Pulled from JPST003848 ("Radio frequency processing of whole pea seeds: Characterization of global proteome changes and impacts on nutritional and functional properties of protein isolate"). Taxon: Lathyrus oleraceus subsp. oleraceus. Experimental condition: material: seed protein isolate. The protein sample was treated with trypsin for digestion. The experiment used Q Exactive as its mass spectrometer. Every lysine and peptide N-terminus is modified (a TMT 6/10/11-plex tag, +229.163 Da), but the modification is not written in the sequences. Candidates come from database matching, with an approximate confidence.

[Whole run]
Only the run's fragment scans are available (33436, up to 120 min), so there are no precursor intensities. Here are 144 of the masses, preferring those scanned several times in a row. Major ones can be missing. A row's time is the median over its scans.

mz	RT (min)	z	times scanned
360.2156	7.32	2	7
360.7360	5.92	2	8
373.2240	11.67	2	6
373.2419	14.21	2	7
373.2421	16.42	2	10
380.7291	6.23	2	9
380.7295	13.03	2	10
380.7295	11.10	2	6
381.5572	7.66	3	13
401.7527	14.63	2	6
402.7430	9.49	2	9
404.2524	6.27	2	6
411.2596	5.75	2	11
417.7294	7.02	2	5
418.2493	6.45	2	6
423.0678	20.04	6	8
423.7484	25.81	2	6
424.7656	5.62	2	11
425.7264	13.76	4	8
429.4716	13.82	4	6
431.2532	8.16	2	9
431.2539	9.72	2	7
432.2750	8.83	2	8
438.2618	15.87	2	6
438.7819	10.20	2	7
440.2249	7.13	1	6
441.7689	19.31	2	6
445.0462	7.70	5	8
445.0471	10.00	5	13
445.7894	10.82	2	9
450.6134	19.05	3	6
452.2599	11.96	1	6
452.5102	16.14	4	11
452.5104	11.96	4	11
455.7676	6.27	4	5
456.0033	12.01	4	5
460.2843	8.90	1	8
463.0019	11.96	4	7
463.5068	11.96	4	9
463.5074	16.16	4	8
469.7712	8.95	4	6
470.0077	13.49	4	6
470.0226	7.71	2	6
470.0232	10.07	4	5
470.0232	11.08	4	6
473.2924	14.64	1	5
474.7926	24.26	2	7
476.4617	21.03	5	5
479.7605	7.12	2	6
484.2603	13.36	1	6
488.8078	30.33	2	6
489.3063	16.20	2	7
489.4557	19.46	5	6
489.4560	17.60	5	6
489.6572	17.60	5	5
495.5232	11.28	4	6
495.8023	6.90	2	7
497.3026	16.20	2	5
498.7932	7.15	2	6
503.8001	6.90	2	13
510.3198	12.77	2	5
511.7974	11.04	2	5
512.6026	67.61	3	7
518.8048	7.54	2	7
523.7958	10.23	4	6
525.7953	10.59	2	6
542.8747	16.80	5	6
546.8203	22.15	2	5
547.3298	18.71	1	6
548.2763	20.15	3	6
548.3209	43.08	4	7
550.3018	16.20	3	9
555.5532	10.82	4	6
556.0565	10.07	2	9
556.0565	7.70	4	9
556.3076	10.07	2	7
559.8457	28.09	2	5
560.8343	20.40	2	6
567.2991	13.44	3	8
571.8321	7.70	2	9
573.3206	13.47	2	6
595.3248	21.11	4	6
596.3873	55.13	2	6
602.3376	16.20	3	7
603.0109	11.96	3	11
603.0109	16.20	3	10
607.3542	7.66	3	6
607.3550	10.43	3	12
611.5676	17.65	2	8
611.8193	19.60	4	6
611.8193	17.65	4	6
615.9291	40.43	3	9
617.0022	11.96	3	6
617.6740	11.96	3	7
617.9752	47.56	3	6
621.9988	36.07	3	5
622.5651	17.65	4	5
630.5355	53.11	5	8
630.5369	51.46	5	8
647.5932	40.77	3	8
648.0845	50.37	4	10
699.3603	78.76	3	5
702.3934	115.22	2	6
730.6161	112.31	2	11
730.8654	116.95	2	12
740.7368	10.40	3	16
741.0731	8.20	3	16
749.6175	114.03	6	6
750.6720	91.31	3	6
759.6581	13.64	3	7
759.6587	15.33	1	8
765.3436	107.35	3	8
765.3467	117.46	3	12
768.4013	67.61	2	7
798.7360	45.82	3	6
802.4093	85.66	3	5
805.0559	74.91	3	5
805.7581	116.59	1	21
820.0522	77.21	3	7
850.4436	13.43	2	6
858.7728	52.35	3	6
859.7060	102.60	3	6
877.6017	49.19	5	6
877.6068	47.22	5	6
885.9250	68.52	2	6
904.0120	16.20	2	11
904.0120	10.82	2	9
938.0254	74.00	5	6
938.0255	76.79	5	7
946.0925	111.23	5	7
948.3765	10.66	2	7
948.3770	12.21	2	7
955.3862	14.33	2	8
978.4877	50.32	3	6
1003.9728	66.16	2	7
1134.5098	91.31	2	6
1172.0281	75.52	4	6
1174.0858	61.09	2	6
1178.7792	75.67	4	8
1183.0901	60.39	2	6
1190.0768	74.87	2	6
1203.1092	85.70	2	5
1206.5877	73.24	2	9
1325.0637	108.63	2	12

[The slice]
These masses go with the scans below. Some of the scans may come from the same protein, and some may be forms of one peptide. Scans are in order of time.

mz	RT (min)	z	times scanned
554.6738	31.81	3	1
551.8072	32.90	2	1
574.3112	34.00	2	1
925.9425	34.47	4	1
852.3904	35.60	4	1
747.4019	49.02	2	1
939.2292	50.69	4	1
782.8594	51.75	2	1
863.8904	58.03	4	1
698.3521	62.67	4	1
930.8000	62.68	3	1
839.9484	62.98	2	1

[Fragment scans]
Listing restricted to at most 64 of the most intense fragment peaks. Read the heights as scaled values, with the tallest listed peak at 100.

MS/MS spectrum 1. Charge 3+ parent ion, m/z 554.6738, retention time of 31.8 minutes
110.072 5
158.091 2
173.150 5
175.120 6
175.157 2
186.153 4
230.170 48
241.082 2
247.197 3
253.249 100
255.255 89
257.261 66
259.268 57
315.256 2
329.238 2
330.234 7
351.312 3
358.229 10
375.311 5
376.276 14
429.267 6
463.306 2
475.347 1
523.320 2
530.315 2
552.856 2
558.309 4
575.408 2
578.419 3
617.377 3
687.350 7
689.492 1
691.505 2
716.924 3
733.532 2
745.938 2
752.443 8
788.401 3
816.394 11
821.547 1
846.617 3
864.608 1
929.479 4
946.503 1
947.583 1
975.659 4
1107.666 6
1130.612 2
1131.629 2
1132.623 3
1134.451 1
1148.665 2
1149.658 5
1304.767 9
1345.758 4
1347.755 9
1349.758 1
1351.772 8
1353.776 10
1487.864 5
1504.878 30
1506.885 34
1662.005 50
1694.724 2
Peak annotations: 230.170 (intact tag), 330.234 (a1), 358.229 (b1), 376.276 (y1), 429.267 (b2), 530.315 (a3), 552.856 (y5++), 558.309 (b3), 617.377 (y6++), 687.350 (b4), 733.532 (y2), 788.401 (a5), 816.394 (b5), 846.617 (y3), 929.479 (b6), 975.659 (y4), 1662.005 (p)
Potential peptides:
1) QAEEEIKK (0.90)

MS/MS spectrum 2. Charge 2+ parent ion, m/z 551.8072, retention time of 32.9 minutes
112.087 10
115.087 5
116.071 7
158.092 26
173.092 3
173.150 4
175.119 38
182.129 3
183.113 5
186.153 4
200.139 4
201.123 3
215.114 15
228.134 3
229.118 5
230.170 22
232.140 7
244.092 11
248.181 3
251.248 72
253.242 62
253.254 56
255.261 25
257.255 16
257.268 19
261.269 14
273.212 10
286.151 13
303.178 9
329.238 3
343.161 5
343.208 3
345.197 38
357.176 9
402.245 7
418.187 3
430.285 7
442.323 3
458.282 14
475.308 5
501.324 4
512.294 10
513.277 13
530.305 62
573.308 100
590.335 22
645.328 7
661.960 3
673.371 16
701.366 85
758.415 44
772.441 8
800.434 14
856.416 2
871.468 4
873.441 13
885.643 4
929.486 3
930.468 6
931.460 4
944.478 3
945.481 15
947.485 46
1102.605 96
Peak annotations: 112.087 (Imm-R-NH3), 158.092 (y1-NH3), 175.119 (y1), 200.139 (int QV-CO), 201.123 (int LD-CO), 215.114 (y2-NH3), 228.134 (int QV), 229.118 (int LD), 230.170 (intact tag), 232.140 (y2), 244.092 (int DQ), 286.151 (y3-NH3), 303.178 (y3), 343.161 (int DQV), 345.197 (b1), 357.176 (int LDQ), 402.245 (y4), 430.285 (a2), 458.282 (b2), 513.277 (y5-NH3), 530.305 (y5), 573.308 (b3), 645.328 (y6), 673.371 (a4), 701.366 (b4), 758.415 (y7), 772.441 (a5), 800.434 (b5), 871.468 (b6), 1102.605 (p)
Potential peptides:
1) DLDQVAGR (0.99)

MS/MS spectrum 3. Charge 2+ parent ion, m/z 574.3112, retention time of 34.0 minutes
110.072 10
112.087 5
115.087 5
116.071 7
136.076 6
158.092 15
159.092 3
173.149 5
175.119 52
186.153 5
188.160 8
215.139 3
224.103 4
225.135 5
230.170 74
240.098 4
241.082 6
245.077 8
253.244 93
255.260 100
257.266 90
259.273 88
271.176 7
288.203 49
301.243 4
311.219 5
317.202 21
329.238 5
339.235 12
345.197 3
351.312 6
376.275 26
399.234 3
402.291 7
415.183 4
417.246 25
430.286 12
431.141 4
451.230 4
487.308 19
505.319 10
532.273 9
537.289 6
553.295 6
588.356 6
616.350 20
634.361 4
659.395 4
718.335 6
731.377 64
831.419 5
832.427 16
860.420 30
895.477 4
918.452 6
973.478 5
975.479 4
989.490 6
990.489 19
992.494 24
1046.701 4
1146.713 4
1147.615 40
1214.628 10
Peak annotations: 112.087 (Imm-R-NH3), 158.092 (y1-NH3), 175.119 (y1), 230.170 (intact tag), 271.176 (y2-NH3), 288.203 (y2), 317.202 (b1), 399.234 (y3-H2O), 402.291 (a2), 415.183 (int IGED), 417.246 (y3), 430.286 (b2), 431.141 (int GEDE), 487.308 (b3), 532.273 (y4), 588.356 (a4), 616.350 (b4), 718.335 (y6), 731.377 (b5), 831.419 (y7), 832.427 (a6), 860.420 (b6), 1147.615 (p)
Potential peptides:
1) SIGEDEIR (0.50)
2) SLGEDEIR (0.50)
The sequence fits with Ile and with Leu.

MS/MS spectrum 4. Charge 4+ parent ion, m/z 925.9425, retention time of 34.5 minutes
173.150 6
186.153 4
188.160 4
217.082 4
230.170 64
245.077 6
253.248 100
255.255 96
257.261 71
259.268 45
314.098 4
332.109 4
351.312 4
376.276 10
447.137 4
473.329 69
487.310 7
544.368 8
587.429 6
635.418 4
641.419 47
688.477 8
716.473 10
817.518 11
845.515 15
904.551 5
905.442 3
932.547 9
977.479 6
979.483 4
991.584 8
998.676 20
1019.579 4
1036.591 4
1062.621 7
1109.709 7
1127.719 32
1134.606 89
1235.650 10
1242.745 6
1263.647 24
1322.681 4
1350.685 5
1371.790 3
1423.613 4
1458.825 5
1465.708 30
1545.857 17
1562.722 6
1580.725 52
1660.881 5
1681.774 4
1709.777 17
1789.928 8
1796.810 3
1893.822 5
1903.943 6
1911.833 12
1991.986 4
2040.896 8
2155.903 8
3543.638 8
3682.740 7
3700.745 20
Peak annotations: 217.082 (int ES), 230.170 (intact tag), 245.077 (int DE), 314.098 (int SDE-H2O), 332.109 (int SDE), 376.276 (y1), 447.137 (int DESD), 473.329 (y2), 487.310 (int EK), 544.368 (y3), 587.429 (b1), 641.419 (y4), 688.477 (a2), 716.473 (b2), 817.518 (a3), 845.515 (b3), 904.551 (a4), 932.547 (b4), 991.584 (a5), 998.676 (y5), 1019.579 (b5), 1109.709 (y6-H2O), 1127.719 (y6), 1134.606 (b6), 1235.650 (a7), 1242.745 (y7), 1263.647 (b7), 1322.681 (a8), 1350.685 (b8), 1371.790 (y8), 1458.825 (y9), 1465.708 (b9), 1545.857 (y10), 1562.722 (b10-H2O), 1580.725 (b10), 1660.881 (y11), 1681.774 (a11), 1709.777 (b11), 1789.928 (y12), 1796.810 (b12), 1893.822 (b13-H2O), 1911.833 (b13), 1991.986 (y14), 2040.896 (b14), 2155.903 (b15), 3700.745 (p)
Potential peptides:
1) KEESSDESDDESDEDSSEDEKPAPK (0.99)

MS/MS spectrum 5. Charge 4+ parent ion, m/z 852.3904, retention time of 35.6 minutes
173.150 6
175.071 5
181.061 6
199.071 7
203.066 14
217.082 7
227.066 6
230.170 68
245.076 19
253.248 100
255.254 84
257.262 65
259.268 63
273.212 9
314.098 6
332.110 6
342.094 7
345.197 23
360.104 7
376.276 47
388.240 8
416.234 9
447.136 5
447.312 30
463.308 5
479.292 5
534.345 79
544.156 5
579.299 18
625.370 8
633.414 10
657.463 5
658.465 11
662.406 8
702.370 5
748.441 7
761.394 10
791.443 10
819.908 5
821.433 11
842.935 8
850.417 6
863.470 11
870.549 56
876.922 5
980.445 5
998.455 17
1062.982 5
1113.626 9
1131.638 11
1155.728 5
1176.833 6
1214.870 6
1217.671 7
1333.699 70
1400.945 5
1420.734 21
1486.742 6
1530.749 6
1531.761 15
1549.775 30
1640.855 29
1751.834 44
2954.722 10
Peak annotations: 175.071 (int SS), 199.071 (int SE-H2O), 203.066 (int DS), 217.082 (int SE), 227.066 (int DE-H2O), 230.170 (intact tag), 245.076 (int DE), 273.212 (a1), 314.098 (int DSE-H2O), 332.110 (int DSE), 342.094 (int DED-H2O), 360.104 (int DED), 376.276 (y1), 447.136 (int SDED), 447.312 (y2), 479.292 (b5++), 534.345 (y3), 633.414 (y4), 658.465 (b2), 748.441 (y5), 863.470 (y6), 870.549 (b4), 998.455 (b15++), 1062.982 (b16++), 1113.626 (b7-H2O), 1131.638 (b7), 1333.699 (b9), 1420.734 (b10), 1531.761 (b11-H2O), 1549.775 (b11), 1751.834 (b13)
Potential peptides:
1) AKPDSSSSDSESDEDESSDEDDVSAK picked at isotope +1 (0.99)

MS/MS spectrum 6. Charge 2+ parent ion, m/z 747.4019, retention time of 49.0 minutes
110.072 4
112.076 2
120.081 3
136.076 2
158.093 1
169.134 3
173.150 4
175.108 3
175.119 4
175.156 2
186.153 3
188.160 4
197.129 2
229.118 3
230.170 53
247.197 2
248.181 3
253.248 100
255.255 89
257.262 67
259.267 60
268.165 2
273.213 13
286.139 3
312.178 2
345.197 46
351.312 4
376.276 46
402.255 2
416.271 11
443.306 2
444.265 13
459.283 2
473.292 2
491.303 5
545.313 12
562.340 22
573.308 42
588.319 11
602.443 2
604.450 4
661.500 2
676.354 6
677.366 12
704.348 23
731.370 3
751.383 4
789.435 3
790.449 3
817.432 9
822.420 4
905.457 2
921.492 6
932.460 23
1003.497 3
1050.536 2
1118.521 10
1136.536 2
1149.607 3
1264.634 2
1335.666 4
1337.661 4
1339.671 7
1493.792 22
Peak annotations: 230.170 (intact tag), 345.197 (b1), 376.276 (y1), 416.271 (a2), 444.265 (b2), 473.292 (y2-H2O), 491.303 (y2), 545.313 (a3), 562.340 (y3), 573.308 (b3), 676.354 (a4), 677.366 (y4), 704.348 (b4), 789.435 (a5), 790.449 (y5), 817.432 (b5), 921.492 (y6), 932.460 (b6), 1003.497 (b7), 1050.536 (y7), 1118.521 (b8), 1149.607 (y8), 1493.792 (p)
Potential peptides:
1) DVEMIDADK (0.99)

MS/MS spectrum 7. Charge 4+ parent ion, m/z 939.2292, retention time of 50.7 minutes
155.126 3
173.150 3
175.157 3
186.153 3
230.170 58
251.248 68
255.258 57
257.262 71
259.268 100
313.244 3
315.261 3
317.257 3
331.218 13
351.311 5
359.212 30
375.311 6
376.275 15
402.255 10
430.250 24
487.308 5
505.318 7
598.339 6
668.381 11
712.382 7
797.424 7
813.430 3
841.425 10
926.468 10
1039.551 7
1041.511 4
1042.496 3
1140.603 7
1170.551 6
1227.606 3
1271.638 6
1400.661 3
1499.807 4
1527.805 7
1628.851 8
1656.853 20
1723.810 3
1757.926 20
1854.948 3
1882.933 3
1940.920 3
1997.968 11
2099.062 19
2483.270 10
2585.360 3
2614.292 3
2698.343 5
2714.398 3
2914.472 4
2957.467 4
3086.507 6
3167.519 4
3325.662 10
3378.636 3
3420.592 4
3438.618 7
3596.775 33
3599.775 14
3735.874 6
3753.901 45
Peak annotations: no assignments
Potential peptides: not identified

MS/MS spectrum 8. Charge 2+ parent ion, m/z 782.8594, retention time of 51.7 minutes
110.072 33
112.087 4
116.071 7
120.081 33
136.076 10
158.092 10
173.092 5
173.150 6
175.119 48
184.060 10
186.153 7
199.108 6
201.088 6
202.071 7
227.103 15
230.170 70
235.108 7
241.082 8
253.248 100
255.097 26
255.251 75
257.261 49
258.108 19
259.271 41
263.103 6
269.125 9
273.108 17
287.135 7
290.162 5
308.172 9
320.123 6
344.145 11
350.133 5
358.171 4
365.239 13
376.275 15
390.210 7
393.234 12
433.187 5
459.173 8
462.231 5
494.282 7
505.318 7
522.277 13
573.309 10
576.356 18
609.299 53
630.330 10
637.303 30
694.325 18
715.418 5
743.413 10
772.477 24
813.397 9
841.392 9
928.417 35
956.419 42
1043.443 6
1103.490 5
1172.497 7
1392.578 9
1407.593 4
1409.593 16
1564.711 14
Peak annotations: 112.087 (Imm-R-NH3), 120.081 (Imm-F), 136.076 (Imm-Y), 158.092 (y1-NH3), 175.119 (y1), 230.170 (intact tag), 287.135 (y2-NH3), 320.123 (int DGF), 350.133 (int DFS), 358.171 (y3-NH3), 365.239 (a1), 393.234 (b1), 462.231 (y4), 494.282 (a2), 522.277 (b2), 609.299 (y5), 637.303 (b3), 694.325 (b4), 813.397 (a5), 841.392 (b5), 928.417 (y8), 956.419 (b6), 1043.443 (y9), 1103.490 (b7), 1564.711 (p)
Potential peptides:
1) YEDGFDFSAER (0.99)

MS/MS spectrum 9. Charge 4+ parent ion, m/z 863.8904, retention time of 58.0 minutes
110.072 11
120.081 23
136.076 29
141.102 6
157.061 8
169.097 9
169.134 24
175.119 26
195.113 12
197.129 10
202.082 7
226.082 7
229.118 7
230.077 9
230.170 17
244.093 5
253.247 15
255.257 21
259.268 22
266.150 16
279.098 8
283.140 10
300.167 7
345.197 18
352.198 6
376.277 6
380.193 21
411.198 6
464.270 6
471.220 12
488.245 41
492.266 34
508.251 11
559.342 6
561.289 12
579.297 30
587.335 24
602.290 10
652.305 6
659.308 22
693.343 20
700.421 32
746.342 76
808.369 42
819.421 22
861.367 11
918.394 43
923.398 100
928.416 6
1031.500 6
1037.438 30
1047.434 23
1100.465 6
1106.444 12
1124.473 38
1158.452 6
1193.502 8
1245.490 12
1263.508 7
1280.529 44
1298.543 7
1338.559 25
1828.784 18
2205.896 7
Peak annotations: 120.081 (Imm-F), 141.102 (int PA-CO), 169.097 (int PA), 169.134 (int PV-CO), 175.119 (y1), 195.113 (int PP), 197.129 (int PV), 202.082 (int SN), 230.077 (int ND), 230.170 (intact tag), 266.150 (int PPA), 283.140 (int PAN), 345.197 (b1), 380.193 (int PPAN), 411.198 (int PANQ), 464.270 (a2), 471.220 (y4-NH3), 488.245 (y4), 492.266 (b2), 508.251 (int PPANQ), 561.289 (b3-H2O), 579.297 (b3), 602.290 (y5), 659.308 (y6), 693.343 (b4), 746.342 (y7), 808.369 (b5), 861.367 (y8), 918.394 (y9), 923.398 (b6), 1037.438 (b7), 1047.434 (y10), 1124.473 (b8), 1193.502 (b9-H2O), 1280.529 (b10-H2O), 1298.543 (b10), 1338.559 (y13), 1828.784 (y18-NH3)
Potential peptides:
1) DFSNDDNSSSLPVPPANQGSFEGDSGNPSER (0.99)

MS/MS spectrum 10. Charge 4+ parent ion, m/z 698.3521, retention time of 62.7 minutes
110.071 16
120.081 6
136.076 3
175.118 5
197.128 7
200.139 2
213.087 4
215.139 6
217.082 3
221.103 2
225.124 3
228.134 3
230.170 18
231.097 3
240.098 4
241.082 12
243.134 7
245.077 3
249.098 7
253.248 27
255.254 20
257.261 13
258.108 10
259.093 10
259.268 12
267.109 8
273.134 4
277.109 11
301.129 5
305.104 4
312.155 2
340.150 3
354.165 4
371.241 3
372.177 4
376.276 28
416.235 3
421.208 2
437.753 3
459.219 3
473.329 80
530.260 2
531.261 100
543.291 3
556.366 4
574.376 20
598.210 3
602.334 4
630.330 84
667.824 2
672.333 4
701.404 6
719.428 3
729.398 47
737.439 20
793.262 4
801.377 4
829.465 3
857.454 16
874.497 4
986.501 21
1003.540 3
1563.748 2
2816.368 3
Peak annotations: 110.071 (Imm-H), 136.076 (Imm-Y), 200.139 (int VQ-CO), 215.139 (int EI-CO), 217.082 (int DT), 225.124 (int EI-H2O), 228.134 (int VQ), 230.170 (intact tag), 231.097 (int EE-CO), 240.098 (int QE-H2O), 241.082 (int EE-H2O), 243.134 (int EI), 245.077 (int ED), 249.098 (int EH-H2O), 258.108 (int QE), 259.093 (int EE), 267.109 (int EH), 273.134 (int HY-CO), 301.129 (int HY), 354.165 (int EIE-H2O), 372.177 (int EIE), 376.276 (y1), 416.235 (b2), 437.753 (y5++), 473.329 (y2), 531.261 (b3), 556.366 (y3-H2O), 574.376 (y3), 602.334 (a4), 630.330 (b4), 667.824 (y9++), 701.404 (a5), 719.428 (y4-H2O), 729.398 (b5), 737.439 (y4), 829.465 (a6), 857.454 (b6), 874.497 (y5), 986.501 (b7), 1003.540 (y6)
Potential peptides:
1) GEDVVQEIEEVDTDEHYTPK (0.99)

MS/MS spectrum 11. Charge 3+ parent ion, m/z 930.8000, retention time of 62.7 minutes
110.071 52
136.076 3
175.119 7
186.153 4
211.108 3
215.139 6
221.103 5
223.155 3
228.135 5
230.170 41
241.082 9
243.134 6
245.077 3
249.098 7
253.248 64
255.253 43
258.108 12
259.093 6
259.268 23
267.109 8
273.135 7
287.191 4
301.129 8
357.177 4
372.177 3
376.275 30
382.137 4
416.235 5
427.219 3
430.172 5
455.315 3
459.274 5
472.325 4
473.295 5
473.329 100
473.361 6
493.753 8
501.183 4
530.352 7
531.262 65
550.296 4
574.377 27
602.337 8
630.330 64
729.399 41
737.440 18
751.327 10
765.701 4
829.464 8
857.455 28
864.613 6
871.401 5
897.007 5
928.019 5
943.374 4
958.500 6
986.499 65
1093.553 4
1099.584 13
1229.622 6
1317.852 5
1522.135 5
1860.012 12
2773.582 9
Same neutral mass as scan 10, in a different charge state and at about the same time. Shared peaks include that scan's b4, b5, b6, b7, y1, y2, y3 and y4.
Peak annotations: 110.071 (Imm-H), 136.076 (Imm-Y), 215.139 (int EI-CO), 228.135 (int VQ), 230.170 (intact tag), 241.082 (int EE-H2O), 243.134 (int EI), 245.077 (int ED), 249.098 (int EH-H2O), 258.108 (int QE), 259.093 (int EE), 267.109 (int EH), 273.135 (int HY-CO), 287.191 (b1), 301.129 (int HY), 357.177 (int VQE), 372.177 (int EIE), 376.275 (y1), 382.137 (int DEH), 416.235 (b2), 430.172 (int EHY), 455.315 (y2-H2O), 473.329 (y2), 531.262 (b3), 574.377 (y3), 602.337 (a4), 630.330 (b4), 729.399 (b5), 737.440 (y4), 829.464 (a6), 857.455 (b6), 958.500 (a7), 986.499 (b7), 1099.584 (b8)
Potential peptides:
1) GEDVVQEIEEVDTDEHYTPK (0.99)

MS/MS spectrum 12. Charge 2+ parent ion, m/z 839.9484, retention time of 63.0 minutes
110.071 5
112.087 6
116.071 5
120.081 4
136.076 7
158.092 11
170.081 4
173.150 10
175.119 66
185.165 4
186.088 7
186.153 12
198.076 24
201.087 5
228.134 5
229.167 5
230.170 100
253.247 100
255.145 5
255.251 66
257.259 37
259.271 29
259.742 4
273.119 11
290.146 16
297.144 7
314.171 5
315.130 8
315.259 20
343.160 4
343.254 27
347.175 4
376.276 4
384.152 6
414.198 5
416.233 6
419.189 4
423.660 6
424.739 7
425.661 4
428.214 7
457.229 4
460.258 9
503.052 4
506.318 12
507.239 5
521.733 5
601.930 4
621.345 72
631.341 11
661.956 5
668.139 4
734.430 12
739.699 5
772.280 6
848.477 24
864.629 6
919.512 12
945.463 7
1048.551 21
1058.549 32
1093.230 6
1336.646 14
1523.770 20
Peak annotations: 112.087 (Imm-R-NH3), 136.076 (Imm-Y), 158.092 (y1-NH3), 175.119 (y1), 230.170 (intact tag), 273.119 (y2-NH3), 290.146 (y2), 314.171 (int AEL), 315.130 (int NAE), 315.259 (a1), 343.160 (int DIN), 343.254 (b1), 414.198 (int DINA), 419.189 (y3), 428.214 (int INAE), 457.229 (int LVED), 506.318 (b2), 621.345 (b3), 631.341 (y5), 734.430 (b4), 848.477 (b5), 919.512 (b6), 945.463 (y8), 1048.551 (b7), 1058.549 (y9), 1336.646 (y11)
Potential peptides:
1) LYDINAELVEDR (0.99)

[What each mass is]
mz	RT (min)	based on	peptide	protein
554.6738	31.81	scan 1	QAEEEIKK	RRM domain-containing protein (A0A9D4VQF2)
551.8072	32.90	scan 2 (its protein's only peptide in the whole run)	DLDQVAGR	Protein component of the small (40S) ribosomal subunit (A0A9D5ATF0) (rests on one peptide)
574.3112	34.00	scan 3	SIGEDEIR (I or L uncertain)	RRM domain-containing protein (A0A9D4VQF2)
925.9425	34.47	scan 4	KEESSDESDDESDEDSSEDEKPAPK	RRM domain-containing protein (A0A9D4VQF2)
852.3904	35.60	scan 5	AKPDSSSSDSESDEDESSDEDDVSAK picked at isotope +1	RRM domain-containing protein (A0A9D4VQF2)
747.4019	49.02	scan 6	DVEMIDADK	RRM domain-containing protein (A0A9D4VQF2)
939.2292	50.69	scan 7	unassigned	-
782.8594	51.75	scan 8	YEDGFDFSAER	NADP-dependent oxidoreductase domain-containing protein (A0A9D4ZWC9)
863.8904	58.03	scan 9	DFSNDDNSSSLPVPPANQGSFEGDSGNPSER	Hyaluronan/mRNA-binding protein domain-containing protein (A0A9D5AT22)
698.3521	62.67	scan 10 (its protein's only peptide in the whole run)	GEDVVQEIEEVDTDEHYTPK	Peptidyl-prolyl cis-trans isomerase (A0A9D5A9N6) (rests on one peptide)
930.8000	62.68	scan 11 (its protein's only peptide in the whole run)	GEDVVQEIEEVDTDEHYTPK	Peptidyl-prolyl cis-trans isomerase (A0A9D5A9N6) (rests on one peptide)
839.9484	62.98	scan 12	LYDINAELVEDR	Beta-adaptin-like protein (A0A9D4VQP4)

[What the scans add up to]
- Scans 1, 3, 4, 5 and 6: 5 peptides of RRM domain-containing protein (KIW84_074014, A0A9D4VQF2). These scans cover residues 31-38, 101-126, 143-167, 328-336 and 461-468 of its 1673 residues.